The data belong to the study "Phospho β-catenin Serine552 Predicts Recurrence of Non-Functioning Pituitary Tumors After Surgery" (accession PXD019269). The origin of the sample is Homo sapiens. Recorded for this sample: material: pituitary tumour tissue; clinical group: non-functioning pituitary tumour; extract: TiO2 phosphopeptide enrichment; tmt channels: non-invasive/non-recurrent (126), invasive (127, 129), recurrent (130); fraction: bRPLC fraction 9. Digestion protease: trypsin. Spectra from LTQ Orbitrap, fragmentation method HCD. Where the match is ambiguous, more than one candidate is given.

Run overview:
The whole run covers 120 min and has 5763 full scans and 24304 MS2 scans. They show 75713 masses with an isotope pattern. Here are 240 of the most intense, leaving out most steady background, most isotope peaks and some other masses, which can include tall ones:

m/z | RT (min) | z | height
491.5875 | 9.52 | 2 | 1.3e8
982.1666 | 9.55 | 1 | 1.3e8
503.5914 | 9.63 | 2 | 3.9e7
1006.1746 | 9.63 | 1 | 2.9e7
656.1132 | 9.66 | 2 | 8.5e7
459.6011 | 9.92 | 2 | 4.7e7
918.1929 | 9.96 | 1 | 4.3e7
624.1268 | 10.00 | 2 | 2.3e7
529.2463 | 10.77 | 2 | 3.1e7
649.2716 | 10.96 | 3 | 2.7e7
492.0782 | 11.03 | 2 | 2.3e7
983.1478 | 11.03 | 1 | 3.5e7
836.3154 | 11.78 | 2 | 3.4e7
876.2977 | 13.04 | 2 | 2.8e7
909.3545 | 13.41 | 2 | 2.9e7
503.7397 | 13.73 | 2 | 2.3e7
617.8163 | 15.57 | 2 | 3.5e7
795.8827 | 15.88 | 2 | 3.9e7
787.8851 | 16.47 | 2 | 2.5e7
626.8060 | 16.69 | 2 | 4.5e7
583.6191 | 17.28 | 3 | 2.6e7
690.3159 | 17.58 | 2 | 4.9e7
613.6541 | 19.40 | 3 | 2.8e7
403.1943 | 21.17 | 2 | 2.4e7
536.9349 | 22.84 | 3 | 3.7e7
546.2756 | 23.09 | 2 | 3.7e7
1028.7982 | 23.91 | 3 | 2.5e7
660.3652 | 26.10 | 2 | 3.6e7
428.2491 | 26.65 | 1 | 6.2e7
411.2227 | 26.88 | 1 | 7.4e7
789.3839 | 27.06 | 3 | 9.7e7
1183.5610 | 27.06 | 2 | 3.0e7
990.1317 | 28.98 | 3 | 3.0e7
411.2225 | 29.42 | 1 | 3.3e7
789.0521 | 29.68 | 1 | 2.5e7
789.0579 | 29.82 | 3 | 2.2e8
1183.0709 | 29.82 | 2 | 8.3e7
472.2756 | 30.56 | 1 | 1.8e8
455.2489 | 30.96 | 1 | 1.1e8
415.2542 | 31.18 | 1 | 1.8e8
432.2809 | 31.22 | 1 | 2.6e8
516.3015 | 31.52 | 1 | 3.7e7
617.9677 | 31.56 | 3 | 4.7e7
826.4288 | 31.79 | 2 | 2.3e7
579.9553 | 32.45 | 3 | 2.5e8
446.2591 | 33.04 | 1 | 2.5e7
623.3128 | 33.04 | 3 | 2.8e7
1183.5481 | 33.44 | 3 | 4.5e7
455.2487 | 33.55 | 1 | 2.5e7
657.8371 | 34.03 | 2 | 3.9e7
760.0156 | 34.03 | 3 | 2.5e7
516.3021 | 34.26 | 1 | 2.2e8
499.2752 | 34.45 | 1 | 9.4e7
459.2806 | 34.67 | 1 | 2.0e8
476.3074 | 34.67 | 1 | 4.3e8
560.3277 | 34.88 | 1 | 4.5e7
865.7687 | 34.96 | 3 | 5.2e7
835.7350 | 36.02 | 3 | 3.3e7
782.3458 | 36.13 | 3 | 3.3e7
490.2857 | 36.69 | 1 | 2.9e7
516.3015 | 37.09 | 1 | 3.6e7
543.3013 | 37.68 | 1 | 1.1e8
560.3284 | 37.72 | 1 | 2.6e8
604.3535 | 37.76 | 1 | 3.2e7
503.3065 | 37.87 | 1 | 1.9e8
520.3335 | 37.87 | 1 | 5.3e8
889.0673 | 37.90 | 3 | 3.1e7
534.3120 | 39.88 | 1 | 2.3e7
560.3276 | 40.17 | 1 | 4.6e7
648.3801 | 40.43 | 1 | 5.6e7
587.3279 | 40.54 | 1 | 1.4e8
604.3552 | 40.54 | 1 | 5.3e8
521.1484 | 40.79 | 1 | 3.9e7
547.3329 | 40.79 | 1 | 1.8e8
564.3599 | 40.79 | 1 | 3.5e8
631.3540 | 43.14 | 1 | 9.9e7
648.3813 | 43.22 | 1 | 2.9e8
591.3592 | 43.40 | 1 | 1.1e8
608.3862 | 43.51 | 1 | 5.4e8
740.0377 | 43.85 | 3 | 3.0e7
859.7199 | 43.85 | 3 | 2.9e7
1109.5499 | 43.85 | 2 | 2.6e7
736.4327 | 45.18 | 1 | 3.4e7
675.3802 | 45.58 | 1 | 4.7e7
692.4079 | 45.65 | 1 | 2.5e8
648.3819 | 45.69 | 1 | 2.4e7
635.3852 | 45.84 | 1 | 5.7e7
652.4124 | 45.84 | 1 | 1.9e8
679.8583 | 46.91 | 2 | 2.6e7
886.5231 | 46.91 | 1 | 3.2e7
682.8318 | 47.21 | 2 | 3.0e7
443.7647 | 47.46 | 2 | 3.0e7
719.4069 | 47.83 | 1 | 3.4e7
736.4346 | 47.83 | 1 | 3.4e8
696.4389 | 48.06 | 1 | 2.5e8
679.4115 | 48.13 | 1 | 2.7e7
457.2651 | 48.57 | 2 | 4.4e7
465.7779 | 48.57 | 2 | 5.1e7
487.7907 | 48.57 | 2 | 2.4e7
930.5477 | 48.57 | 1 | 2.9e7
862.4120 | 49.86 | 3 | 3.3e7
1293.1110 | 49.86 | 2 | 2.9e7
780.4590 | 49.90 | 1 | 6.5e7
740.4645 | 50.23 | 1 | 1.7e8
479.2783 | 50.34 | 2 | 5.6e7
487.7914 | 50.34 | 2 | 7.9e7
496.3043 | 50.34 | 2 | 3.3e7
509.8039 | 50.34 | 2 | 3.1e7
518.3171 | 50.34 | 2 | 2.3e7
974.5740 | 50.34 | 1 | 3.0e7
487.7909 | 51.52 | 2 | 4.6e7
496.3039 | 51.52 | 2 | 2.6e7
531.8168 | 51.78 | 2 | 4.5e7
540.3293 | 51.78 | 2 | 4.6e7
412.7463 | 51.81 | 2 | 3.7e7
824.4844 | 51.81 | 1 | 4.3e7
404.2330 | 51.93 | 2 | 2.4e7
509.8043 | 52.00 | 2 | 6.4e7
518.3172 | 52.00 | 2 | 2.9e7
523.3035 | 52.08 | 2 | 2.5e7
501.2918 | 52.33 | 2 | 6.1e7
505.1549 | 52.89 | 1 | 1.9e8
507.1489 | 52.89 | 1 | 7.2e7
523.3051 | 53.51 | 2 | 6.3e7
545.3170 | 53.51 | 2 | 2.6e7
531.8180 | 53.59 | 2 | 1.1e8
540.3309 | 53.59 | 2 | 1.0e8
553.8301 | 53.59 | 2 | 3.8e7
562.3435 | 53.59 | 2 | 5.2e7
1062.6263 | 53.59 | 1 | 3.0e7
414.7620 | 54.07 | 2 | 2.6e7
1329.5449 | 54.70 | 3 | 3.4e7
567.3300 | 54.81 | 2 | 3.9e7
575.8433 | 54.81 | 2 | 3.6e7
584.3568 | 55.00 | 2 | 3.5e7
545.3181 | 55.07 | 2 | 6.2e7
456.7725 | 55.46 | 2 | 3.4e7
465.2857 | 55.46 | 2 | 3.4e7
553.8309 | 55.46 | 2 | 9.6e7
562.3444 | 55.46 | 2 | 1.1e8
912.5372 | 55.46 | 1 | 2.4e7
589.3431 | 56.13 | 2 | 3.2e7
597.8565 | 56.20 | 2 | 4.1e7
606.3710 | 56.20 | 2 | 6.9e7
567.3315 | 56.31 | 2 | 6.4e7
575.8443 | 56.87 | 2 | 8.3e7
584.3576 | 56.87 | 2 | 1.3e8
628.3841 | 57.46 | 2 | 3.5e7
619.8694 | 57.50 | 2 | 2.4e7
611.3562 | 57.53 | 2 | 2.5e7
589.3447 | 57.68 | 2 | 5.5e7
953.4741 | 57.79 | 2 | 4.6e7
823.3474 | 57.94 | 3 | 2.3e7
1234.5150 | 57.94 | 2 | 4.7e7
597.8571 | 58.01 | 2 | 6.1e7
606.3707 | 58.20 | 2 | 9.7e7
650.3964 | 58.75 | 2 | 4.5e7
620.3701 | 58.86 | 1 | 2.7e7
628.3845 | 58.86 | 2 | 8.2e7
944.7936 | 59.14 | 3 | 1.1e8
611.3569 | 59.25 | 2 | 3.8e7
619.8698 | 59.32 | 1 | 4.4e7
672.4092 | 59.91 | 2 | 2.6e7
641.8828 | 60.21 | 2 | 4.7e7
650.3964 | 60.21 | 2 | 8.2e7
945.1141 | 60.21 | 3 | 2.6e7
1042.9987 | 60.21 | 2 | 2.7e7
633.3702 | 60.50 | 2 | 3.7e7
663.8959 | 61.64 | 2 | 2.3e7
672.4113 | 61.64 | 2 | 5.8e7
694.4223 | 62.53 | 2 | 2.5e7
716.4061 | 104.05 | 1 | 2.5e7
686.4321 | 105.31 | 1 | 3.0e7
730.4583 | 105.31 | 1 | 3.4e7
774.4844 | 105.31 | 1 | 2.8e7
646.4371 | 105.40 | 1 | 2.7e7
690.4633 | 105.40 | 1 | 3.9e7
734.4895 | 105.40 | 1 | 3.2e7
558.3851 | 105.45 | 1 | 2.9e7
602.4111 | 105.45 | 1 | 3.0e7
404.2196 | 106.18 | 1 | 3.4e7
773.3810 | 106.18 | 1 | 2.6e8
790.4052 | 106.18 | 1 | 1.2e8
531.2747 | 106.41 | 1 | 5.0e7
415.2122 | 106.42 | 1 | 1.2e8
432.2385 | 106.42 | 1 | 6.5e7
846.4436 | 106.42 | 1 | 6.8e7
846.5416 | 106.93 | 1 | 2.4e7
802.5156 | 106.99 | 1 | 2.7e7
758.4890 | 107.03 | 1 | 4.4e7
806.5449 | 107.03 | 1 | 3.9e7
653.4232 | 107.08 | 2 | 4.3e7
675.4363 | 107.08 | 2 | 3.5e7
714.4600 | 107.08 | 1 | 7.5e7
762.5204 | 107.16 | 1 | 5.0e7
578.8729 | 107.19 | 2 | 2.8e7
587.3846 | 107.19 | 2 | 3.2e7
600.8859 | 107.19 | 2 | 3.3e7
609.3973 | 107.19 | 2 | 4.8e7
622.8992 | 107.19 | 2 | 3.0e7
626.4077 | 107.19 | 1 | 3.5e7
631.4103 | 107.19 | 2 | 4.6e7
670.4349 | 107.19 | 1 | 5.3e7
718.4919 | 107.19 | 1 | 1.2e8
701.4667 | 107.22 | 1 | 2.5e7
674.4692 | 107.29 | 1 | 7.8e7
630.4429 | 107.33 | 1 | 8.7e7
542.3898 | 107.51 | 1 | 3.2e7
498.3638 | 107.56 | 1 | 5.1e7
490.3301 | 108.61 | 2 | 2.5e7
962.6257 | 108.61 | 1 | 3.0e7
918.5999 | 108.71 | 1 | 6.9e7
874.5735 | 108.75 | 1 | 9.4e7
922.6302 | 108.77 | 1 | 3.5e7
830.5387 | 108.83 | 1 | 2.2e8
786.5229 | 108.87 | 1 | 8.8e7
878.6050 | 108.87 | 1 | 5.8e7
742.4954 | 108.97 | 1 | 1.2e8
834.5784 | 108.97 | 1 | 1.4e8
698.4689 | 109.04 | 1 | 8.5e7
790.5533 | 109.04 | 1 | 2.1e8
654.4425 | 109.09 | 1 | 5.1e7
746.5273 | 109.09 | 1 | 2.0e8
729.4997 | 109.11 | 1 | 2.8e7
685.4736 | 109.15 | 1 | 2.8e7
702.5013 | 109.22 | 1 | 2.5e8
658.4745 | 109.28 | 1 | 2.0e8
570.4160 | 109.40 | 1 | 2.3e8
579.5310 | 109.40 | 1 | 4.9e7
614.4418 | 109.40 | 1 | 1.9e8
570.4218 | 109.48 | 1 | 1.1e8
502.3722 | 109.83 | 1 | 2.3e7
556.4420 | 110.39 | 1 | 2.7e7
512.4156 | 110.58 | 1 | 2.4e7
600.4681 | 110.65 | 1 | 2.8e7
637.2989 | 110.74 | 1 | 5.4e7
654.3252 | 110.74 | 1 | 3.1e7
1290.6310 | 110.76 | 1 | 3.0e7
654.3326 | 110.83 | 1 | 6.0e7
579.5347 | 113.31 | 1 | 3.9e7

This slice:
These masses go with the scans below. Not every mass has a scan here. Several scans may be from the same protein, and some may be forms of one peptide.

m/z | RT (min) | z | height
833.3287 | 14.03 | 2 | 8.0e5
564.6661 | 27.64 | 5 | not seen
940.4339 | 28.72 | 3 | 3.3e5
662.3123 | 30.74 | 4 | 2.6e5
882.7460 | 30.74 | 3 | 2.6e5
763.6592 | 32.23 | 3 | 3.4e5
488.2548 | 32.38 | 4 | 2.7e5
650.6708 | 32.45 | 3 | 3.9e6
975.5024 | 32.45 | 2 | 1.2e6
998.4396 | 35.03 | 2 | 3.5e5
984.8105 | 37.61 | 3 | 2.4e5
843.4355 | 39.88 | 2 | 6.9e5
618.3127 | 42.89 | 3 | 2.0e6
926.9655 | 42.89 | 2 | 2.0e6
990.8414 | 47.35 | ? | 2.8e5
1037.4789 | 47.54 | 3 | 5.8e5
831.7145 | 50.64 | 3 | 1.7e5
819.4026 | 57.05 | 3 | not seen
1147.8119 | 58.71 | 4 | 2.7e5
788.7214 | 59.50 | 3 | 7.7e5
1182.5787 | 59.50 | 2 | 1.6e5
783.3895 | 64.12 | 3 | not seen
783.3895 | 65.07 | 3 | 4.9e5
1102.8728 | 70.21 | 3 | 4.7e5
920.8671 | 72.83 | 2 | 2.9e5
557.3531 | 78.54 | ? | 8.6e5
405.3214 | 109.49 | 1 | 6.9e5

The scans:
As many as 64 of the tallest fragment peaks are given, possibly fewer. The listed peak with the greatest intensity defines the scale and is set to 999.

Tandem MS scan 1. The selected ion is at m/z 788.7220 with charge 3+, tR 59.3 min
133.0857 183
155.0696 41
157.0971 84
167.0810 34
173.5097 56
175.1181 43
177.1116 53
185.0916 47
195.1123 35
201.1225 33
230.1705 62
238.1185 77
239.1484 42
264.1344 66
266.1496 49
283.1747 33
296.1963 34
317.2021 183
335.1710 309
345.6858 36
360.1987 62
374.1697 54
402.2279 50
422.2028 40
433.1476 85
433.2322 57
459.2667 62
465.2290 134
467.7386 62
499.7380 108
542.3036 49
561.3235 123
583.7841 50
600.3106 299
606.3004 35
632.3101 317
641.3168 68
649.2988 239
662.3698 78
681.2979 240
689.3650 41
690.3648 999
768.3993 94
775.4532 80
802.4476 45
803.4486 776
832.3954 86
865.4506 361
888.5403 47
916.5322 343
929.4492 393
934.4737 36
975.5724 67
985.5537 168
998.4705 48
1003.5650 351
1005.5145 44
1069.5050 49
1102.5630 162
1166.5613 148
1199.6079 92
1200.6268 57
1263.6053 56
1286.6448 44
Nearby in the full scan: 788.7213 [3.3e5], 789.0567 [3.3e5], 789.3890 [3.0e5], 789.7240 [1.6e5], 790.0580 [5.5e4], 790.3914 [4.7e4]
Fragment annotation: 175.1181 y1+ +R, 360.1987 y3+ +GQ, 459.2667 y4+ +V, 606.3004 y5+ +M(ox), 832.3954 y7+ +PE, 929.4492 y8+ +P, 465.2290 y8++, 681.2979 y12++, 317.2021 b1+ +(tmt)-S, 561.3235 b3+ +PF, 690.3648 b4+ +E, 803.4486 b5+ +I, 916.5322 b6+ +I, 1003.5650 b7+ +S, 542.3036 y5-CH4SO+, 768.3993 y7-CH4SO+, 865.4506 y8-CH4SO+, 433.2322 y8-CH4SO++, 998.4705 y9-H3PO4+, 499.7380 y9-H3PO4++, 1069.5050 y10-H3PO4+, 1166.5613 y11-H3PO4+, 583.7841 y11-H3PO4++, 1263.6053 y12-H3PO4+, 632.3101 y12-H3PO4++, 649.2988 y12-CH4SO++, 985.5537 b7-H2O+, 662.3698 a4+, 775.4532 a5+, 888.5403 a6+, 975.5724 a7+, 157.0971 int VG, 167.0810 int SP-H2O, 185.0916 int SP, 195.1123 int PP, 201.1225 int IS, 266.1496 int PPA, 374.1697 int PFE, 433.1476 int PPAS(ph), 230.1705 cleaved tag
Putative peptide: (tmt)-SPFEIISPPAS(ph)PPEM(ox)VGQR 0.99
From: Microtubule-associated protein 1A (MAP1A, P78559)

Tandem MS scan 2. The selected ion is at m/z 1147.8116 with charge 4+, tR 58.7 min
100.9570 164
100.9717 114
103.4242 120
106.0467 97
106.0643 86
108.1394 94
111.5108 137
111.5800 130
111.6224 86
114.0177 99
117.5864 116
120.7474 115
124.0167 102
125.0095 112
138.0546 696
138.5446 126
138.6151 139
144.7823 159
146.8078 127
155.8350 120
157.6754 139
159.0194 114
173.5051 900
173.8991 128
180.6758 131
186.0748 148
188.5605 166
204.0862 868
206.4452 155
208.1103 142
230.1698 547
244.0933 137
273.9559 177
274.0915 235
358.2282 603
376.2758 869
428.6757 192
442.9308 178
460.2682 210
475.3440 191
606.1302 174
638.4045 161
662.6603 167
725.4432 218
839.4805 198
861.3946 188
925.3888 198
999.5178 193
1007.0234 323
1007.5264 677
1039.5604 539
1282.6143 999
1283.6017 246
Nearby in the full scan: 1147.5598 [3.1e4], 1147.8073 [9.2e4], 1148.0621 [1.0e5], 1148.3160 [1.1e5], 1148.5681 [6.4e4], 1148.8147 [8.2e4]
Fragment annotation: 376.2758 y1+ +K(tmt), 475.3440 y2+ +V, 638.4045 y3+ +Y, 725.4432 y4+ +S, 839.4805 y5+ +N, 1039.5604 y7+ +AE, 1007.0234 y16++, 358.2282 b1+ +(tmt)-Q, 1282.6143 b11+, 244.0933 int N(deam)GA, 230.1698 cleaved tag, 1007.5264 y16++ isotope
Putative peptide: (tmt)-QPPGSEEAAGEPVQN(deam)GAPEEEQLPPESSYSLLAENSYVK(tmt) as its M+1 isotope 0.55
From: AP-3 complex subunit delta-1 (AP3D1, O14617), if the peptide is right

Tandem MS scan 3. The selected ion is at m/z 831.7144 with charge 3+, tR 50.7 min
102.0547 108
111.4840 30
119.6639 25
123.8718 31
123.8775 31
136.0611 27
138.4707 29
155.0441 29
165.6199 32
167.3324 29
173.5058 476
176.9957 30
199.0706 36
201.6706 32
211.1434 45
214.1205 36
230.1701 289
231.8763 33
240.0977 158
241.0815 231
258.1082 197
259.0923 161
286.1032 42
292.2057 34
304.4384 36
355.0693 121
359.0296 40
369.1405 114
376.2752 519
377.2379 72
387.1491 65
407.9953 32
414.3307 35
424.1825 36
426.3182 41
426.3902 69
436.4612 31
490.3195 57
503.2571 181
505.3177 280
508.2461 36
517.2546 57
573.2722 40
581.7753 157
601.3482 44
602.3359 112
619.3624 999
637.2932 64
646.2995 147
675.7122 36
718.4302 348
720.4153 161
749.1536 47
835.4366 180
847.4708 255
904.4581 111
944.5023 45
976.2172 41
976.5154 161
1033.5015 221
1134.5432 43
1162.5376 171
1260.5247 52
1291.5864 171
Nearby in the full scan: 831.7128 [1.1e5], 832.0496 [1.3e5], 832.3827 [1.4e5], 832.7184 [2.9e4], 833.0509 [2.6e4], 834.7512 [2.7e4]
Fragment annotation: 376.2752 y1+ +K(tmt), 505.3177 y2+ +E, 718.4302 y4+ +VN, 847.4708 y5+ +E, 976.5154 y6+ +E, 377.2379 b1+ +(tmt)-F, 490.3195 b2+ +L, 619.3624 b3+ +E, 720.4153 b4+ +T, 835.4366 b5+ +D, 1260.5247 b8+ +S(ph)EE, 602.3359 y3-NH3+, 601.3482 b3-H2O+, 904.4581 b6-H3PO4+, 1033.5015 b7-H3PO4+, 1162.5376 b8-H3PO4+, 1291.5864 b9-H3PO4+, 214.1205 int VN, 240.0977 int EQ-H2O, 241.0815 int EE-H2O, 258.1082 int EQ, 259.0923 int EE, 369.1405 int EEQ-H2O, 387.1491 int EEQ, 102.0547 immonium E, 230.1701 cleaved tag
Putative peptide: (tmt)-FLETDS(ph)EEEQEEVNEK(tmt) 0.99
From: Nucleolar protein 8 (NOL8, Q76FK4)

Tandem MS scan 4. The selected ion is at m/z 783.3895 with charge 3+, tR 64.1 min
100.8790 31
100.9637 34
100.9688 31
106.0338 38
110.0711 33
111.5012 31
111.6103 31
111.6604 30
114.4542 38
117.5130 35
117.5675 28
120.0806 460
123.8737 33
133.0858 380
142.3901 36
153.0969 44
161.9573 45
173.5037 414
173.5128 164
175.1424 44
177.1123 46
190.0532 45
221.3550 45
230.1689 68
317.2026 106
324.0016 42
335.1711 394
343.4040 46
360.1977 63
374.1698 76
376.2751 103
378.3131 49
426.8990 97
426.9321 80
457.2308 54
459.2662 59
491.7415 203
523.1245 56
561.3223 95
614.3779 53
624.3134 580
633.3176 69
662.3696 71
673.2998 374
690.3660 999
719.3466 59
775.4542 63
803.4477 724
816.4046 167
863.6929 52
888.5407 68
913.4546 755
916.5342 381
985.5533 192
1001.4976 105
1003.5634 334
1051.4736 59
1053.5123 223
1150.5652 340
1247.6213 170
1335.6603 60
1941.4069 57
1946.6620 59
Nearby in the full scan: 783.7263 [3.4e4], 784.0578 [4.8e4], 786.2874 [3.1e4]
Against scan 1, the neutral mass is about 16.00 Da lighter. Shared peaks include that scan's b1+, b3+, b4+, b5+, b6+, b7+, y3+ and y4+. Moved by the same mass, divided by the ion's charge: that scan's y7+ to 816.4046, y8+ to 913.4546, y8++ to 457.2308, y12++ to 673.2998.
Fragment annotation: 360.1977 y3+ +GQR, 459.2662 y4+ +V, 719.3466 y6+ +EM, 816.4046 y7+ +P, 913.4546 y8+ +P, 457.2308 y8++, 673.2998 y12++, 317.2026 b1+ +(tmt)-S, 561.3223 b3+ +PF, 690.3660 b4+ +E, 803.4477 b5+ +I, 916.5342 b6+ +I, 1003.5634 b7+ +S, 491.7415 y9-H3PO4++, 1053.5123 y10-H3PO4+, 1150.5652 y11-H3PO4+, 1247.6213 y12-H3PO4+, 624.3134 y12-H3PO4++, 985.5533 b7-H2O+, 662.3696 a4+, 775.4542 a5+, 888.5407 a6+, 374.1698 int PFE, 120.0806 immonium F, 230.1689 cleaved tag
Putative peptide: (tmt)-SPFEIISPPAS(ph)PPEMVGQR 0.99
From: Microtubule-associated protein 1A (MAP1A, P78559)

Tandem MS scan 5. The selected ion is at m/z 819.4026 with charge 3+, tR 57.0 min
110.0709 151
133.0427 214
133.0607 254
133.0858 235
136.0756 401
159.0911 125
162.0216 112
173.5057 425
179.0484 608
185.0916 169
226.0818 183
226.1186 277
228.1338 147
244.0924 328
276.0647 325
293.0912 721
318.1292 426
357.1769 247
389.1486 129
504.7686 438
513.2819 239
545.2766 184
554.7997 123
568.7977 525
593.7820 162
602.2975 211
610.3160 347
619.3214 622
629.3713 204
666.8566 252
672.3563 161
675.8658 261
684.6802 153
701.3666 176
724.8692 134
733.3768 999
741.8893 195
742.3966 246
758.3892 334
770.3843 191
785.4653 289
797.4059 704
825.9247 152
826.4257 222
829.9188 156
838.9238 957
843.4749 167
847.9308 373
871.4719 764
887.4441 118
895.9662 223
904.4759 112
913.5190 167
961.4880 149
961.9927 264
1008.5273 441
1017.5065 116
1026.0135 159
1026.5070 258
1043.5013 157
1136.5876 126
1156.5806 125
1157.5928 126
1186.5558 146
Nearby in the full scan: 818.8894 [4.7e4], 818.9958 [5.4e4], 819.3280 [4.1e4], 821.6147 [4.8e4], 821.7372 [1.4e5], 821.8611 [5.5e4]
Fragment annotation: 179.0484 y1+ +C(cam), 293.0912 y2+ +N, 602.2975 b3+ +(tmt)-EEN, 701.3666 b4+ +V, 758.3892 b5+ +G, 871.4719 b6+ +L, 1008.5273 b7+ +H, 504.7686 b7++, 1136.5876 b8+ +Q, 568.7977 b8++, 619.3214 b9++ +T, 675.8658 b10++ +L, 733.3768 b11++ +D, 797.4059 b12++ +Q, 847.9308 b13++ +T, 904.4759 b14++ +L, 961.4880 b15++ +N, 1026.0135 b16++ +E, 276.0647 y2-NH3+, 389.1486 y3-NH3+, 610.3160 b9-H2O++, 666.8566 b10-H2O++, 724.8692 b11-NH3++, 838.9238 b13-H2O++, 895.9662 b14-NH3++, 1017.5065 b16-NH3++, 843.4749 a6+, 226.0818 int EN-H2O, 228.1338 int LN, 244.0924 int EN, 357.1769 int LDQ, 110.0709 immonium H, 133.0427 immonium C(cam), 961.9927 b15++ isotope, 1026.5070 b16++ isotope
Putative peptide: (tmt)-EENVGLHQTLDQTLNELNC(cam) 0.99
From: Tropomyosin alpha-4 chain (TPM4, P67936)

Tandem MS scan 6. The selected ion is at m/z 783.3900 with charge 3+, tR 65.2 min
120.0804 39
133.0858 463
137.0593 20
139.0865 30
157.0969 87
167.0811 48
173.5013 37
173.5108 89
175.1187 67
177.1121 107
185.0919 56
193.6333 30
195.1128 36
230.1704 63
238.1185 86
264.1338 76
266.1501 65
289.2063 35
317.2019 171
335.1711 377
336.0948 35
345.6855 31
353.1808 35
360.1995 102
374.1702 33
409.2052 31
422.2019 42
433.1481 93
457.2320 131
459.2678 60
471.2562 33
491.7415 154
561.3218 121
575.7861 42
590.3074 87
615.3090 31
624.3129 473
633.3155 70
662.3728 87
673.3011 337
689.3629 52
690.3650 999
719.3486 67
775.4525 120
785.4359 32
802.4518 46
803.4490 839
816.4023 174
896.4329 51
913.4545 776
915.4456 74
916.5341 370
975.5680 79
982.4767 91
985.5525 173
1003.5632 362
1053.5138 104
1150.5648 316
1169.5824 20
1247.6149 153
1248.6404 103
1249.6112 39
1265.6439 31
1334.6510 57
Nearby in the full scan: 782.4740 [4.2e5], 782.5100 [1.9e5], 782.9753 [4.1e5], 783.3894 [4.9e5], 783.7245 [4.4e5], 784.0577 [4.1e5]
Same precursor as scan 4. Shared peaks include scan 4's b7+, y3+, y4+, y6+, y7+, y8+, y8++ and y12++.
Fragment annotation: 175.1187 y1+ +R, 360.1995 y3+ +GQ, 459.2678 y4+ +V, 590.3074 y5+ +M, 719.3486 y6+ +E, 816.4023 y7+ +P, 913.4545 y8+ +P, 457.2320 y8++, 673.3011 y12++, 317.2019 b1+ +(tmt)-S, 561.3218 b3+ +PF, 690.3650 b4+ +E, 803.4490 b5+ +I, 916.5341 b6+ +I, 1003.5632 b7+ +S, 896.4329 y8-NH3+, 982.4767 y9-H3PO4+, 491.7415 y9-H3PO4++, 1053.5138 y10-H3PO4+, 1150.5648 y11-H3PO4+, 575.7861 y11-H3PO4++, 1247.6149 y12-H3PO4+, 624.3129 y12-H3PO4++, 1334.6510 y13-H3PO4+, 785.4359 b5-H2O+, 985.5525 b7-H2O+, 289.2063 a1+, 662.3728 a4+, 775.4525 a5+, 975.5680 a7+, 157.0969 int VG, 167.0811 int SP-H2O, 185.0919 int SP, 195.1128 int PP, 266.1501 int PPA, 336.0948 int PAS(ph), 353.1808 int SPPA, 374.1702 int PFE, 433.1481 int PPAS(ph), 120.0804 immonium F, 230.1704 cleaved tag
Putative peptide: (tmt)-SPFEIISPPAS(ph)PPEMVGQR 0.99
From: Microtubule-associated protein 1A (MAP1A, P78559)

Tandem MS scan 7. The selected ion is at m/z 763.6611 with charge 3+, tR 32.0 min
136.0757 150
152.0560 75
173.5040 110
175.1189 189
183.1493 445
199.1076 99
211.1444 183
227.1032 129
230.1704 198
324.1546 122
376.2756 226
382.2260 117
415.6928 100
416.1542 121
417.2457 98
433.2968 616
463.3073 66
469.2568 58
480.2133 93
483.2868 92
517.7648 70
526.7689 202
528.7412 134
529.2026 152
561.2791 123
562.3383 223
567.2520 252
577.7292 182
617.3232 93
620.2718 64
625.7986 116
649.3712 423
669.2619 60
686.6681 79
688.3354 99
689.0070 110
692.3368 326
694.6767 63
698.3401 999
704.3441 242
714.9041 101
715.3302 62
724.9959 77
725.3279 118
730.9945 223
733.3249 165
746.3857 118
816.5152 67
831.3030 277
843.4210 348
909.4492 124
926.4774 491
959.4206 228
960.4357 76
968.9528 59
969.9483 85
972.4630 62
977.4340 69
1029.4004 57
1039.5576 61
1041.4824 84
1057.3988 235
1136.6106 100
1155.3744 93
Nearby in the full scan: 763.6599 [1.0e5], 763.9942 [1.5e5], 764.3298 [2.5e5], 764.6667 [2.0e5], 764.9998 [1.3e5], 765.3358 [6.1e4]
Fragment annotation: 175.1189 y1+ +R, 417.2457 y3+ +LE, 617.3232 y5+ +AE, 843.4210 y7+ +PE, 972.4630 y8+ +E, 1041.4824 y9-H3PO4+, 483.2868 b3-NH3+, 382.2260 b6-H3PO4++, 469.2568 b8-H3PO4++, 526.7689 b9-H3PO4++, 730.9945 precursor-H3PO4+++, 230.1704 cleaved tag
Putative peptide: (tmt)-GRGPPS(ph)SSDS(ph)EPEAELER 0.70; else (tmt)-GRGPPSSS(ph)DS(ph)EPEAELER 0.10; else (tmt)-GRGPPSS(ph)SDS(ph)EPEAELER 0.05
From: Hepatoma-derived growth factor-related protein 2 (HDGFL2, Q7Z4V5)

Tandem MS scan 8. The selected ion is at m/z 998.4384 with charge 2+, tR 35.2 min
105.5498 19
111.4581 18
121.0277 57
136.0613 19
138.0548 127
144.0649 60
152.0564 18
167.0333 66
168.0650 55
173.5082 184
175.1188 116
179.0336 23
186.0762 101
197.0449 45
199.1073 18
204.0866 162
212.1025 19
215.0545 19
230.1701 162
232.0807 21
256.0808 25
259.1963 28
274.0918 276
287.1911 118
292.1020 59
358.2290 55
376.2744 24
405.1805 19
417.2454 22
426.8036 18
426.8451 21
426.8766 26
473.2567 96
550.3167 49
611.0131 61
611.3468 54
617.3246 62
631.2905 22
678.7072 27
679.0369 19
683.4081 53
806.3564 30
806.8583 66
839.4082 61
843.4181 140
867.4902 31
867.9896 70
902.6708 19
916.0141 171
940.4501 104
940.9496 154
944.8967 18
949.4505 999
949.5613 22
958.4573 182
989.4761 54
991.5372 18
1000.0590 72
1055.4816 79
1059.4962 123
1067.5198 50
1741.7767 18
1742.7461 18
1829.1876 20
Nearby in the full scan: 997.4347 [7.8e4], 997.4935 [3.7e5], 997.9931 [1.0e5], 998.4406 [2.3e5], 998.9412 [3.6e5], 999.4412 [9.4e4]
Fragment annotation: 175.1188 y1+ +R, 417.2454 y3+ +LE, 617.3246 y5+ +AE, 843.4181 y7+ +PE, 1059.4962 y9+ +SE, 287.1911 b1+ +(tmt)-G, 806.3564 y15-H3PO4++, 550.3167 b4-H3PO4+, 839.4082 b7-H3PO4+, 1055.4816 b9-H3PO4+, 259.1963 a1+, 949.4505 precursor-H3PO4++, 230.1701 cleaved tag
Putative peptide: (tmt)-GPPS(ph)SSDSEPEAELER 0.55; else (tmt)-GPPSS(ph)SDSEPEAELER 0.25; else (tmt)-GPPSSS(ph)DSEPEAELER 0.20
From: Hepatoma-derived growth factor-related protein 2 (HDGFL2, Q7Z4V5)

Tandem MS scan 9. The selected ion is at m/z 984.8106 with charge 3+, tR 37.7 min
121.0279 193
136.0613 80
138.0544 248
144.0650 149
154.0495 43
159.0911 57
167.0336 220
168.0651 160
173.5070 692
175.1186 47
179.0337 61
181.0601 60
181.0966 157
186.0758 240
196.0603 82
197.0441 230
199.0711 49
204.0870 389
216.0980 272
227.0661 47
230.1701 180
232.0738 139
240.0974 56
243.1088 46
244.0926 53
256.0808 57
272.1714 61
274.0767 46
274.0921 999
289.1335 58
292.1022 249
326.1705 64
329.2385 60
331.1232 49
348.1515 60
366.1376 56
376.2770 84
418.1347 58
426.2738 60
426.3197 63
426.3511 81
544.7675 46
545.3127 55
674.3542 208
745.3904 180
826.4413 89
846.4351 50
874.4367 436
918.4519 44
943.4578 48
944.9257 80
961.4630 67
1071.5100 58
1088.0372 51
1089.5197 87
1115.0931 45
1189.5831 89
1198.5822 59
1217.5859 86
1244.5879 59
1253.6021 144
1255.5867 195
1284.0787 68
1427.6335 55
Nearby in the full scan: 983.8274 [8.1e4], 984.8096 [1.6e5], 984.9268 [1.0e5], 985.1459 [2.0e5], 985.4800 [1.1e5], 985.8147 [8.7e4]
Fragment annotation: 348.1515 y3+ +SQN, 329.2385 b1+ +(tmt)-V, 545.3127 b3+ +SE, 674.3542 b4+ +E, 745.3904 b5+ +A, 874.4367 b6+ +E, 961.4630 b7+ +S, 1089.5197 b8+ +Q, 1217.5859 b9+ +Q, 1189.5831 b17++, 1253.6021 b18++ +Q, 243.1088 y2-H2O+, 244.0926 y2-NH3+, 331.1232 y3-NH3+, 943.4578 b7-H2O+, 1071.5100 b8-H2O+, 1088.0372 b15-NH3++, 1244.5879 b18-H2O++, 846.4351 a6+, 159.0911 immonium W, 230.1701 cleaved tag
Putative peptide: (tmt)-VSEEAESQQQWDTSK(tmt)GEQVSQN 0.99
From: Spectrin beta chain, non-erythrocytic 1 (SPTBN1, Q01082)

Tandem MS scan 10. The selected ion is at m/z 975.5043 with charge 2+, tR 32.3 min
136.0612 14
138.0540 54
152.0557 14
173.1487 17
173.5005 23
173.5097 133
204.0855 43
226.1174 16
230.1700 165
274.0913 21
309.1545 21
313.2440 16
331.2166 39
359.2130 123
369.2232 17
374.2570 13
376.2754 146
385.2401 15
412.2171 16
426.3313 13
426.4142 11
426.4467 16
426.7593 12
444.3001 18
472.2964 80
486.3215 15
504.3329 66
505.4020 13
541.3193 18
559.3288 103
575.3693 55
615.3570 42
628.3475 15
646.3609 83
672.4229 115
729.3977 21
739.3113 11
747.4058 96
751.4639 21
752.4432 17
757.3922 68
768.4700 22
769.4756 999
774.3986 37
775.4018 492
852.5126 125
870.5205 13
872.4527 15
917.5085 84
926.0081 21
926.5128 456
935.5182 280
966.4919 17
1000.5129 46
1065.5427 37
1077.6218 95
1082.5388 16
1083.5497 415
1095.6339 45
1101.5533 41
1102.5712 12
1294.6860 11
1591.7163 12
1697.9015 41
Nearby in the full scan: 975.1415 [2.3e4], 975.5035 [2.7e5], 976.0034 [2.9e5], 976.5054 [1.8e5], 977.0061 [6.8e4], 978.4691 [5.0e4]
Fragment annotation: 376.2754 y1+ +K(tmt), 504.3329 y2+ +Q, 575.3693 y3+ +A, 672.4229 y4+ +P, 769.4756 y5+ +P, 359.2130 b1+ +(tmt)-E, 472.2964 b2+ +L, 559.3288 b3+ +S, 646.3609 b4+ +S, 775.4018 b5+ +E, 872.4527 b6+ +P, 1000.5129 b7+ +Q, 486.3215 y2-H2O+, 752.4432 y5-NH3+, 852.5126 y6-H3PO4+, 426.7593 y6-H3PO4++, 1077.6218 y8-H3PO4+, 747.4058 y12-H3PO4++, 541.3193 b3-H2O+, 628.3475 b4-H2O+, 757.3922 b5-H2O+, 1083.5497 b8-H3PO4+, 331.2166 a1+, 444.3001 a2+, 926.5128 precursor-H3PO4++, 966.4919 precursor-H2O++, 226.1174 int PQ, 230.1700 cleaved tag
Putative peptide: (tmt)-ELSSEPQT(ph)PPAQK(tmt) 0.99
From: Microtubule-associated protein 1A (MAP1A, P78559)

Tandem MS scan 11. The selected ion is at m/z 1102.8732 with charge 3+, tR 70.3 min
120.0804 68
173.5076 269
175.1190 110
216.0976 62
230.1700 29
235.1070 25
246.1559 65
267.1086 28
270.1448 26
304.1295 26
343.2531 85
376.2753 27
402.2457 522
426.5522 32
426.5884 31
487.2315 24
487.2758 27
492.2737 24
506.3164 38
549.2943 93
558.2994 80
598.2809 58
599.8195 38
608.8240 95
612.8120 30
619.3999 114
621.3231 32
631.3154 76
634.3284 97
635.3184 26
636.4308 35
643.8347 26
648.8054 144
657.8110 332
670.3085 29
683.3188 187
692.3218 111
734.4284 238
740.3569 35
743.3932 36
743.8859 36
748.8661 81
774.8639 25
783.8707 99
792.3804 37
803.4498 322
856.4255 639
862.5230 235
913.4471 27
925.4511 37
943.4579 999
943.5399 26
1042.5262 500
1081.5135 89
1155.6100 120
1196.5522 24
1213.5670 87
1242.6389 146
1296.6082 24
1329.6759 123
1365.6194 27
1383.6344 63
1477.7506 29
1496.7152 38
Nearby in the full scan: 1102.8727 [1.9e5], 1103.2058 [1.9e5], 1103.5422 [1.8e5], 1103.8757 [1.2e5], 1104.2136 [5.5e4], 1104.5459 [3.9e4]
Fragment annotation: 175.1190 y1+ +R, 246.1559 y2+ +A, 402.2457 y4+ +GV, 631.3154 y7+ +GGD, 856.4255 y9+ +PQ, 943.4579 y10+ +S, 1042.5262 y11+ +V, 1155.6100 y12+ +L, 1242.6389 y13+ +S, 1329.6759 y14+ +S, 343.2531 b1+ +(tmt)-I, 506.3164 b2+ +Y, 619.3999 b3+ +I, 734.4284 b4+ +D, 1213.5670 b8+, 925.4511 y10-H2O+, 803.4498 b5-H3PO4+, 1081.5135 b7-H2O+, 1196.5522 b8-NH3+, 1296.6082 b9-H2O+, 1383.6344 b10-H2O+, 1496.7152 b11-H2O+, 216.0976 int TN, 235.1070 int SF, 120.0804 immonium F, 230.1700 cleaved tag
Putative peptide: (tmt)-IYIDS(ph)PTNTSISAASFSSLVSPQGGDGVAR 0.98
From: Sphingomyelin phosphodiesterase 3 (SMPD3, Q9NY59)

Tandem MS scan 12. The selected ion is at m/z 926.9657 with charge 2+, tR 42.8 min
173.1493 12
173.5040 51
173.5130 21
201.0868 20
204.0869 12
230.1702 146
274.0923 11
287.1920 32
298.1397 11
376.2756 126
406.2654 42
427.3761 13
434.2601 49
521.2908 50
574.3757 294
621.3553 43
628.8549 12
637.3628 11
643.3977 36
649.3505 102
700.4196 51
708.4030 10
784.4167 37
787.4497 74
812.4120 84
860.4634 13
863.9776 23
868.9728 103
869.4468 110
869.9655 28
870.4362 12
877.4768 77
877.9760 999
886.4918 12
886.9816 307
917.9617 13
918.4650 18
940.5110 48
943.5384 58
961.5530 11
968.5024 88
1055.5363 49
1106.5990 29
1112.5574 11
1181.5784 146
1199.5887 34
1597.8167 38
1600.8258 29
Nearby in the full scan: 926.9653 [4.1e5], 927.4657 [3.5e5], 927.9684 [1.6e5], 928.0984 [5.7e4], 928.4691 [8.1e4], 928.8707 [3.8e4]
Fragment annotation: 376.2756 y1+ +K(tmt), 574.3757 y3+ +PT, 287.1920 b1+ +(tmt)-G, 434.2601 b2+ +F, 521.2908 b3+ +S, 649.3505 b4+ +Q, 812.4120 b5+ +Y, 968.5024 b7+ +GV, 1055.5363 b8+ +S, 1112.5574 b9+ +G, 643.3977 y4-H3PO4+, 700.4196 y5-H3PO4+, 787.4497 y6-H3PO4+, 943.5384 y8-H3PO4+, 1106.5990 y9-H3PO4+, 1181.5784 b10-H3PO4+, 406.2654 a2+, 621.3553 a4+, 784.4167 a5+, 940.5110 a7+, 877.9760 precursor-H3PO4++, 917.9617 precursor-H2O++, 230.1702 cleaved tag, 918.4650 precursor-H2O++ isotope
Putative peptide: (tmt)-GFSQYGVSGS(ph)PTK(tmt) 0.98
From: GATOR2 complex protein MIOS (MIOS, Q9NXC5)

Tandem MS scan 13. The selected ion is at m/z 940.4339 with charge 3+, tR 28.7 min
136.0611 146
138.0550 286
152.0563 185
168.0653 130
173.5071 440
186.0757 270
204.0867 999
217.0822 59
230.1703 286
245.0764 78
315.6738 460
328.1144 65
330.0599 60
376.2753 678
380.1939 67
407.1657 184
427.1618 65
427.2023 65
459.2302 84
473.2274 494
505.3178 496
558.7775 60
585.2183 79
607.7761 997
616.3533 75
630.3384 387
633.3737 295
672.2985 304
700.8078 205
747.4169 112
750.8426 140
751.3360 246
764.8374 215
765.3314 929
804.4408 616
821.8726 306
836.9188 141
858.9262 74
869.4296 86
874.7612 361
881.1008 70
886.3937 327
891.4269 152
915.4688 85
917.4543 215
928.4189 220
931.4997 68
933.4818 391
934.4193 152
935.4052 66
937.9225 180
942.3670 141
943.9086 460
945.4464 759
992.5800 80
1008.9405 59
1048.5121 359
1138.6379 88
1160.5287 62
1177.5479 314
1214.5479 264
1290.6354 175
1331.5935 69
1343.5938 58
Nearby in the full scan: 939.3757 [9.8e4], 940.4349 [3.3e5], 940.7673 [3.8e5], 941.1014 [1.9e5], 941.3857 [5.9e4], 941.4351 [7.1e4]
Fragment annotation: 376.2753 y1+ +K(tmt), 505.3178 y2+ +E, 633.3737 y3+ +Q, 747.4169 y4+ +N, 804.4408 y5+ +G, 933.4818 y6+ +E, 1048.5121 y7+ +D, 1177.5479 y8+ +E, 1290.6354 y9+ +L, 937.9225 y15++, 630.3384 b3+ +(tmt)-RED, 315.6738 b3++, 380.1939 b4++ +E, 945.4464 b6+ +GE, 473.2274 b6++, 1214.5479 b9+ +PGD, 607.7761 b9++, 1343.5938 b10+ +E, 672.2985 b10++, 700.8078 b11++ +G, 765.3314 b12++ +Q(deam), 821.8726 b13++ +L, 886.3937 b14++ +E, 943.9086 b15++ +D, 616.3533 y3-NH3+, 915.4688 y6-H2O+, 1160.5287 y8-NH3+, 928.4189 b6-NH3+, 917.4543 a6+, 217.0822 int ED-CO, 245.0764 int ED, 585.2183 int PGDEGQ(deam), 230.1703 cleaved tag
Putative peptide: (tmt)-REDEGEPGDEGQ(deam)LEDEGNQEK(tmt) 0.99
From: Transcription elongation factor A protein-like 5 (TCEAL5, Q5H9L2)

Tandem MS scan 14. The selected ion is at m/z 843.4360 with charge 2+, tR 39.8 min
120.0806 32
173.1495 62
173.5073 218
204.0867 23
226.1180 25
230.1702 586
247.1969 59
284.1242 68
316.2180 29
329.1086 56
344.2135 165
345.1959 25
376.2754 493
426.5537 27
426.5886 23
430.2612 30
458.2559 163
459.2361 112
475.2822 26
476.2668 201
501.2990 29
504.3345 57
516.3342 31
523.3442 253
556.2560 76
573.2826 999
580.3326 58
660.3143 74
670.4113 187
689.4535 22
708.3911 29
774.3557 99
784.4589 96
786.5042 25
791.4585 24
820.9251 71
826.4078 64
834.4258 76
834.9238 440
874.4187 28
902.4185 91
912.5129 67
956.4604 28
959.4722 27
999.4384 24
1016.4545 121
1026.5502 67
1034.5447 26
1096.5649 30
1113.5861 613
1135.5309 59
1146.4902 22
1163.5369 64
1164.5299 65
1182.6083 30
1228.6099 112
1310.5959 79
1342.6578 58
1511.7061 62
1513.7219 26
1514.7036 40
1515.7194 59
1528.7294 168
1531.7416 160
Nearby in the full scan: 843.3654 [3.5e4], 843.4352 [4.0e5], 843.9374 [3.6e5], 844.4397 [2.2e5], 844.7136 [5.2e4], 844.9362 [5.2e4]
Fragment annotation: 376.2754 y1+ +K(tmt), 523.3442 y2+ +F, 670.4113 y3+ +F, 784.4589 y4+ +N, 912.5129 y5+ +Q, 1026.5502 y6+ +N, 1113.5861 y7+ +S, 1228.6099 y8+ +N(deam), 1342.6578 y9+ +N, 344.2135 b1+ +(tmt)-N, 458.2559 b2+ +N, 573.2826 b3+ +N(deam), 660.3143 b4+ +S, 774.3557 b5+ +N, 902.4185 b6+ +Q, 1016.4545 b7+ +N, 1163.5369 b8+ +F, 1310.5959 b9+ +F, 1096.5649 y7-NH3+, 556.2560 b3-NH3+, 999.4384 b7-NH3+, 1146.4902 b8-NH3+, 316.2180 a1+, 430.2612 a2+, 874.4187 a6+, 1135.5309 a8+, 834.4258 precursor-H2O++, 834.9238 precursor-NH3++, 120.0806 immonium F, 230.1702 cleaved tag, 1164.5299 b8+ isotope
Putative peptide: (tmt)-NNN(deam)SNQNFFK(tmt) 0.99
From: General vesicular transport factor p115 (USO1, O60763)

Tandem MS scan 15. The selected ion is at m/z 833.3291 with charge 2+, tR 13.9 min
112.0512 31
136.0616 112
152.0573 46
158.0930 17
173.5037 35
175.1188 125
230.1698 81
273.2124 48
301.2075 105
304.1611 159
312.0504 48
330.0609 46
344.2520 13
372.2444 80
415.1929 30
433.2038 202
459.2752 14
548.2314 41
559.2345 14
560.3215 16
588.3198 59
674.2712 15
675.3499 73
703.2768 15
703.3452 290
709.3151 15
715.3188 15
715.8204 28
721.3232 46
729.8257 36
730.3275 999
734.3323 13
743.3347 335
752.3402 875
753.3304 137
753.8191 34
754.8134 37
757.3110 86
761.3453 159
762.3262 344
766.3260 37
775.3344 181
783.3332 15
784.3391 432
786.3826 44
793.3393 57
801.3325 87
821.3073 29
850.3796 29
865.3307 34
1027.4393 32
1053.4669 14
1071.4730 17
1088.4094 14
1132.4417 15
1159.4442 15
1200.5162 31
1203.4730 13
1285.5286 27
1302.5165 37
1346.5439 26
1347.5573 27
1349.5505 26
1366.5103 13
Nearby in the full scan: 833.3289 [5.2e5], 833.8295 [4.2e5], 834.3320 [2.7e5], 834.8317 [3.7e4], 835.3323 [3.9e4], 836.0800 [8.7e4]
Fragment annotation: 175.1188 y1+ +R, 304.1611 y2+ +E, 433.2038 y3+ +E, 548.2314 y4+ +D, 301.2075 b1+ +(tmt)-A, 372.2444 b2+ +A, 459.2752 b3+ +S, 588.3198 b4+ +E, 703.3452 b5+ +D, 850.3796 b6+ +M(ox), 158.0930 y1-NH3+, 415.1929 y3-H2O+, 865.3307 y7-H3PO4+, 786.3826 b6-CH4SO+, 273.2124 a1+, 344.2520 a2+, 560.3215 a4+, 675.3499 a5+, 784.3391 precursor-H3PO4++, 801.3325 precursor-CH4SO++, 230.1698 cleaved tag
Putative peptide: (tmt)-AASEDM(ox)TS(ph)DEER 0.70; else (tmt)-AASEDM(ox)T(ph)SDEER 0.30
From: Protein capicua homolog (CIC, Q96RK0)

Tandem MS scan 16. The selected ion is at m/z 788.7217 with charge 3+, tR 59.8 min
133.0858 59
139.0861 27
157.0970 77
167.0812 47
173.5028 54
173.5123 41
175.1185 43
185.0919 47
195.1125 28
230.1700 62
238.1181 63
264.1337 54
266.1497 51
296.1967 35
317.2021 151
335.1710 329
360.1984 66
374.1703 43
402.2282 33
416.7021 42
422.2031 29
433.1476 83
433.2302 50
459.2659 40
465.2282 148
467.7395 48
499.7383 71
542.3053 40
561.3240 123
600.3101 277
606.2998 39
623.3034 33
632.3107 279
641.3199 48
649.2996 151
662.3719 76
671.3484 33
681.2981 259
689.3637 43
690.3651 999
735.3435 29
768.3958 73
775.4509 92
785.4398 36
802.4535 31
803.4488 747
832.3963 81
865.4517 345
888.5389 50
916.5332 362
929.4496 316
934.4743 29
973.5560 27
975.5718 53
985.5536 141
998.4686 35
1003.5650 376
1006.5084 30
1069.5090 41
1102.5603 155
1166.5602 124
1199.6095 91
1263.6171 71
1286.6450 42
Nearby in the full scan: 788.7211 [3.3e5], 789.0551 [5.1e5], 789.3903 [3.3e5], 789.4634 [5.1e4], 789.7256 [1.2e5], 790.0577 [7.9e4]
The same precursor as scan 1. Recurring here: that scan's y1+, y3+, y4+, y5+, y7+, y8+, y8++ and y12++.
Fragment annotation: 175.1185 y1+ +R, 360.1984 y3+ +GQ, 459.2659 y4+ +V, 606.2998 y5+ +M(ox), 735.3435 y6+ +E, 832.3963 y7+ +P, 416.7021 y7++, 929.4496 y8+ +P, 465.2282 y8++, 681.2981 y12++, 317.2021 b1+ +(tmt)-S, 561.3240 b3+ +PF, 690.3651 b4+ +E, 803.4488 b5+ +I, 916.5332 b6+ +I, 1003.5650 b7+ +S, 542.3053 y5-CH4SO+, 671.3484 y6-CH4SO+, 768.3958 y7-CH4SO+, 865.4517 y8-CH4SO+, 433.2302 y8-CH4SO++, 998.4686 y9-H3PO4+, 499.7383 y9-H3PO4++, 1069.5090 y10-H3PO4+, 1166.5602 y11-H3PO4+, 1263.6171 y12-H3PO4+, 632.3107 y12-H3PO4++, 649.2996 y12-CH4SO++, 785.4398 b5-H2O+, 985.5536 b7-H2O+, 662.3719 a4+, 775.4509 a5+, 888.5389 a6+, 975.5718 a7+, 157.0970 int VG, 167.0812 int SP-H2O, 185.0919 int SP, 195.1125 int PP, 266.1497 int PPA, 374.1703 int PFE, 433.1476 int PPAS(ph), 230.1700 cleaved tag
Putative peptide: (tmt)-SPFEIISPPAS(ph)PPEM(ox)VGQR 0.99
From: Microtubule-associated protein 1A (MAP1A, P78559)

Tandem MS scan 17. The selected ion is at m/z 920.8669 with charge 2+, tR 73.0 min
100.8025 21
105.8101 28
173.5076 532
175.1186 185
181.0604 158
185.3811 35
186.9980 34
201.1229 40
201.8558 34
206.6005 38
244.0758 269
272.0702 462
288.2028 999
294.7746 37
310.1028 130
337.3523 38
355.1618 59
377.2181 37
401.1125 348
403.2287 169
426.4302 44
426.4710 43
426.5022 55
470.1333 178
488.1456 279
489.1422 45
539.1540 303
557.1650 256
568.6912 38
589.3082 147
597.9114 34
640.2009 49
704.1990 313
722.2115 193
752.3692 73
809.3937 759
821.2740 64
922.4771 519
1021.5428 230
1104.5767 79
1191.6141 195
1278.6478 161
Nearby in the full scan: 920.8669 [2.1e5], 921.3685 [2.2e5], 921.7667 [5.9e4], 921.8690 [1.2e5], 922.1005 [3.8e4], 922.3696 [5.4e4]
Fragment annotation: 175.1186 y1+ +R, 288.2028 y2+ +I, 403.2287 y3+ +D, 589.3082 y4+ +W, 752.3692 y5+ +Y, 809.3937 y6+ +G, 922.4771 y7+ +L, 1021.5428 y8+ +V, 1104.5767 y9-CH4SO+, 1191.6141 y10-CH4SO+, 1278.6478 y11-CH4SO+, 272.0702 b2-H3PO4+, 401.1125 b3-H3PO4+, 488.1456 b4-H3PO4+, 722.2115 b6-H3PO4+, 821.2740 b7-H3PO4+
Putative peptide: (ac)-S(ph)C(cam)ESSM(ox)VLGYWDIR 0.80; else (ac)-SC(cam)ES(ph)SM(ox)VLGYWDIR 0.15
From: Glutathione S-transferase Mu 3 (GSTM3, P21266)

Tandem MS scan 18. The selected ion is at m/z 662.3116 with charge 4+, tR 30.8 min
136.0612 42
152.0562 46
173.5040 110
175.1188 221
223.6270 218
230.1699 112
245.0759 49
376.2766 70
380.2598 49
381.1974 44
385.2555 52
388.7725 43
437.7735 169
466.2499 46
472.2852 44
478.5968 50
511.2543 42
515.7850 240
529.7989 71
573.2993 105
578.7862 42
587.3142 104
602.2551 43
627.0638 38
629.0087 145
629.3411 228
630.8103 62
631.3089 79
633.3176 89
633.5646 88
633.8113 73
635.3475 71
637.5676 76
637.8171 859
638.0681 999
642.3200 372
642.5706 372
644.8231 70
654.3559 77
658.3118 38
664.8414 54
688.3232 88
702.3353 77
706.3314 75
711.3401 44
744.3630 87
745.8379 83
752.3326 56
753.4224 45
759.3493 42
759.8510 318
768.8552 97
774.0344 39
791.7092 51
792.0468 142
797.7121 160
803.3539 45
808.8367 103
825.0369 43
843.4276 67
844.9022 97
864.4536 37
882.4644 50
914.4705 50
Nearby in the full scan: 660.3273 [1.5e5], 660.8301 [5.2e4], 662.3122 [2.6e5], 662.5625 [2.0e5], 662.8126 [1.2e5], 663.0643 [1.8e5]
Fragment annotation: 175.1188 y1+ +R, 223.6270 y3++ +RD, 381.1974 y6++ +TVD, 466.2499 y8++ +AV, 515.7850 y9++ +V, 573.2993 y10++ +D, 630.8103 y11++ +D, 688.3232 y12++ +D, 745.8379 y13++ +D, 803.3539 y14++ +D, 380.2598 b3++ +(tmt)-TAK(tmt), 437.7735 b4++ +D, 578.7862 b6++ +S(ph)D, 808.8367 b10++, 744.3630 y6-NH3+, 843.4276 y7-NH3+, 914.4705 y8-NH3+, 472.2852 b5-H3PO4++, 529.7989 b6-H3PO4++, 587.3142 b7-H3PO4++, 644.8231 b8-H3PO4++, 702.3353 b9-H3PO4++, 759.8510 b10-H3PO4++, 844.9022 b12-H3PO4++, 637.8171 precursor-H3PO4++++, 230.1699 cleaved tag, 631.3089 y11++ isotope, 638.0681 precursor-H3PO4++++ isotope
Putative peptide: (tmt)-TAK(tmt)DS(ph)DDDDDVAVTVDRDR 0.98
From: Syntaxin-1A (STX1A, Q16623)

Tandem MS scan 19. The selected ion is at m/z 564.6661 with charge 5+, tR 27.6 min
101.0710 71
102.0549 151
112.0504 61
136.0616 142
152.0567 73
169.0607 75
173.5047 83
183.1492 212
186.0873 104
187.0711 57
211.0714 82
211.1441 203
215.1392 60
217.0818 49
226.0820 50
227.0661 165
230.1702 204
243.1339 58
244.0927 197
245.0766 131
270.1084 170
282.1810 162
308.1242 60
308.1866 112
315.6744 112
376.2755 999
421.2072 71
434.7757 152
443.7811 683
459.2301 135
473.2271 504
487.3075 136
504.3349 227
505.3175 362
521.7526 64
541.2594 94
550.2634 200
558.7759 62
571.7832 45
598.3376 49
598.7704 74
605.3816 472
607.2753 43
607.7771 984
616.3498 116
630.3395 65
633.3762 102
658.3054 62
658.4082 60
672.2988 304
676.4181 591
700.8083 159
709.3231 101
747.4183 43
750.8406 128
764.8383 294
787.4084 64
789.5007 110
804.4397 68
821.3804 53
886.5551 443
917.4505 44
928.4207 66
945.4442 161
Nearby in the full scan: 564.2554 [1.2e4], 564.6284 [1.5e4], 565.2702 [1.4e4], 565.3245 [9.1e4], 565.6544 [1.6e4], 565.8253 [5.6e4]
Fragment annotation: 376.2755 y1+ +K(tmt), 505.3175 y2+ +E, 633.3762 y3+ +Q, 747.4183 y4+ +N, 804.4397 y5+ +G, 630.3395 b3+ +(tmt)-RED, 315.6744 b3++, 945.4442 b6+ +EGE, 473.2271 b6++, 521.7526 b7++ +P, 550.2634 b8++ +G, 607.7771 b9++ +D, 672.2988 b10++ +E, 700.8083 b11++ +G, 764.8383 b12++ +Q, 821.3804 b13++ +L, 487.3075 y2-H2O+, 616.3498 y3-NH3+, 308.1866 y3-H2O++, 787.4084 y5-NH3+, 928.4207 b6-NH3+, 541.2594 b8-H2O++, 598.7704 b9-H2O++, 917.4505 a6+, 169.0607 int EG-H2O, 186.0873 int GQ, 187.0711 int EG, 215.1392 int LE-CO, 217.0818 int ED-CO, 227.0661 int ED-H2O, 243.1339 int LE, 245.0766 int ED, 270.1084 int PGD, 101.0710 immonium Q, 102.0549 immonium E, 230.1702 cleaved tag
Putative peptide: (tmt)-REDEGEPGDEGQLEDEGNQEK(tmt) as its M+1 isotope 0.99
From: Transcription elongation factor A protein-like 5 (TCEAL5, Q5H9L2)

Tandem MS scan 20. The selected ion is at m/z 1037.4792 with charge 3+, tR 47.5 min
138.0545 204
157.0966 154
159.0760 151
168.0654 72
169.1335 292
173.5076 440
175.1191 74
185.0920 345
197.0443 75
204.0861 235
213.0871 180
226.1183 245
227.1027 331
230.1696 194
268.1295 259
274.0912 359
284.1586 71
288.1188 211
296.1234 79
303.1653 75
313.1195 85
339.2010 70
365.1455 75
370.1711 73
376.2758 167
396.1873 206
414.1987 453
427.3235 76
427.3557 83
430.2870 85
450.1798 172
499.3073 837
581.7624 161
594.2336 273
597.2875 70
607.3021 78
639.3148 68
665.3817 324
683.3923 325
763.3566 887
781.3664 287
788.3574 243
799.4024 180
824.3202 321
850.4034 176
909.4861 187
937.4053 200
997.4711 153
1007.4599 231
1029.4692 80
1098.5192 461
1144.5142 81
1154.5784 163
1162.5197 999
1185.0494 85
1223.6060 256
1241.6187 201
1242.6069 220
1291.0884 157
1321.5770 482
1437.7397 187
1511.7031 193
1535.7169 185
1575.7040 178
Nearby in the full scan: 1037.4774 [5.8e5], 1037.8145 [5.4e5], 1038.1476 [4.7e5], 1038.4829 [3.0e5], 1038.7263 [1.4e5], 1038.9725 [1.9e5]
Fragment annotation: 313.1195 y2+ +FM(ox), 450.1798 y3+ +H, 594.2336 y5+ +GS, 824.3202 y7+ +TE, 937.4053 y8+ +L, 1162.5197 y10+ +PQ, 581.7624 y10++, 1575.7040 y14+, 788.3574 y14++, 430.2870 b2+ +(tmt)-SL, 597.2875 b3+ +S(ph), 781.3664 b5+ +PS, 1007.4599 b7+ +PE, 1535.7169 b13+, 1098.5192 y10-CH4SO+, 1144.5142 y10-H2O+, 1511.7031 y14-CH4SO+, 499.3073 b3-H3PO4+, 683.3923 b5-H3PO4+, 763.3566 b5-H2O+, 909.4861 b7-H3PO4+, 1154.5784 b10-H3PO4+, 1241.6187 b11-H3PO4+, 1321.5770 b11-H2O+, 1437.7397 b13-H3PO4+, 157.0966 int PS-CO, 159.0760 int SA, 185.0920 int PS, 226.1183 int QP, 227.1027 int PE, 284.1586 int SPV, 288.1188 int TEG, 339.2010 int PQL, 414.1987 int PSTQ, 230.1696 cleaved tag
Putative peptide: (tmt)-SLS(ph)PSPESSASPVPSTQPQLTEGSHFM(ox) 0.95
From: Pleckstrin homology domain-containing family A member 5 (PLEKHA5, Q9HAU0)

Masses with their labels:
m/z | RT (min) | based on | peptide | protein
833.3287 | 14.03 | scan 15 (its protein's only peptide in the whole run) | (tmt)-AASEDM(ox)TS(ph)DEER (site uncertain) | CIC (rests on one peptide)
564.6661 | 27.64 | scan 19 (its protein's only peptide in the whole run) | (tmt)-REDEGEPGDEGQLEDEGNQEK(tmt) as its M+1 isotope | TCEAL5 (rests on one peptide)
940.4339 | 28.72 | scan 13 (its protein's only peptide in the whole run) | (tmt)-REDEGEPGDEGQ(deam)LEDEGNQEK(tmt) | TCEAL5 (rests on one peptide)
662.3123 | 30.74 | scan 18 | (tmt)-TAK(tmt)DS(ph)DDDDDVAVTVDRDR | STX1A
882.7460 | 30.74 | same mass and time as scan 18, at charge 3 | (tmt)-TAK(tmt)DS(ph)DDDDDVAVTVDRDR | STX1A
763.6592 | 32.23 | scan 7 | (tmt)-GRGPPS(ph)SSDS(ph)EPEAELER (site uncertain) | HDGFL2
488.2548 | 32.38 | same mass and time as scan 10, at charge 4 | (tmt)-ELSSEPQT(ph)PPAQK(tmt) | MAP1A
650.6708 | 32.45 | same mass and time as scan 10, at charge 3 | (tmt)-ELSSEPQT(ph)PPAQK(tmt) | MAP1A
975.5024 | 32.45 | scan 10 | (tmt)-ELSSEPQT(ph)PPAQK(tmt) | MAP1A
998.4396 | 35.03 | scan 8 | (tmt)-GPPS(ph)SSDSEPEAELER (site uncertain) | HDGFL2
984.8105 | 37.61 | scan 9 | (tmt)-VSEEAESQQQWDTSK(tmt)GEQVSQN | SPTBN1
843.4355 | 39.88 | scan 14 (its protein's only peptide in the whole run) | (tmt)-NNN(deam)SNQNFFK(tmt) | USO1 (rests on one peptide)
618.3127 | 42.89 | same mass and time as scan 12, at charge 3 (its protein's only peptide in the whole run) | (tmt)-GFSQYGVSGS(ph)PTK(tmt) | MIOS (rests on one peptide)
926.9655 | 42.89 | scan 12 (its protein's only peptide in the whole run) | (tmt)-GFSQYGVSGS(ph)PTK(tmt) | MIOS (rests on one peptide)
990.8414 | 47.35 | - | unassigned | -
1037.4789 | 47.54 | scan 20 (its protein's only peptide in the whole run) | (tmt)-SLS(ph)PSPESSASPVPSTQPQLTEGSHFM(ox) | PLEKHA5 (rests on one peptide)
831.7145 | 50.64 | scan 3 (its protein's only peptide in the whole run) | (tmt)-FLETDS(ph)EEEQEEVNEK(tmt) | NOL8 (rests on one peptide)
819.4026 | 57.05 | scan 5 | (tmt)-EENVGLHQTLDQTLNELNC(cam) | TPM4
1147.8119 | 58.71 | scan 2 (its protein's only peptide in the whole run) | (tmt)-QPPGSEEAAGEPVQN(deam)GAPEEEQLPPESSYSLLAENSYVK(tmt) as its M+1 isotope (uncertain) | AP3D1, if the peptide is right (rests on one peptide)
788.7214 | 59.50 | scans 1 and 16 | (tmt)-SPFEIISPPAS(ph)PPEM(ox)VGQR | MAP1A
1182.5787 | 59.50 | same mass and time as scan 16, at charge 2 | (tmt)-SPFEIISPPAS(ph)PPEM(ox)VGQR | MAP1A
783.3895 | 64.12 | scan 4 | (tmt)-SPFEIISPPAS(ph)PPEMVGQR | MAP1A
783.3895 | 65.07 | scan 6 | (tmt)-SPFEIISPPAS(ph)PPEMVGQR | MAP1A
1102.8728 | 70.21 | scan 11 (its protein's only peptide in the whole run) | (tmt)-IYIDS(ph)PTNTSISAASFSSLVSPQGGDGVAR | SMPD3 (rests on one peptide)
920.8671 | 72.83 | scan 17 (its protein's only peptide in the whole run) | (ac)-S(ph)C(cam)ESSM(ox)VLGYWDIR (site uncertain) | GSTM3 (rests on one peptide)
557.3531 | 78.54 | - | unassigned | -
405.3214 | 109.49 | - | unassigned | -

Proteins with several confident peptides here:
- Scans 1, 4, 6, 10 and 16: 2 peptides of Microtubule-associated protein 1A (MAP1A, P78559). These scans cover residues 497-509 and 1791-1809 of its 2803 residues.
- Scans 7 and 8: 2 peptides of Hepatoma-derived growth factor-related protein 2 (HDGFL2, Q7Z4V5). These scans cover residues 390-407 of its 671 residues.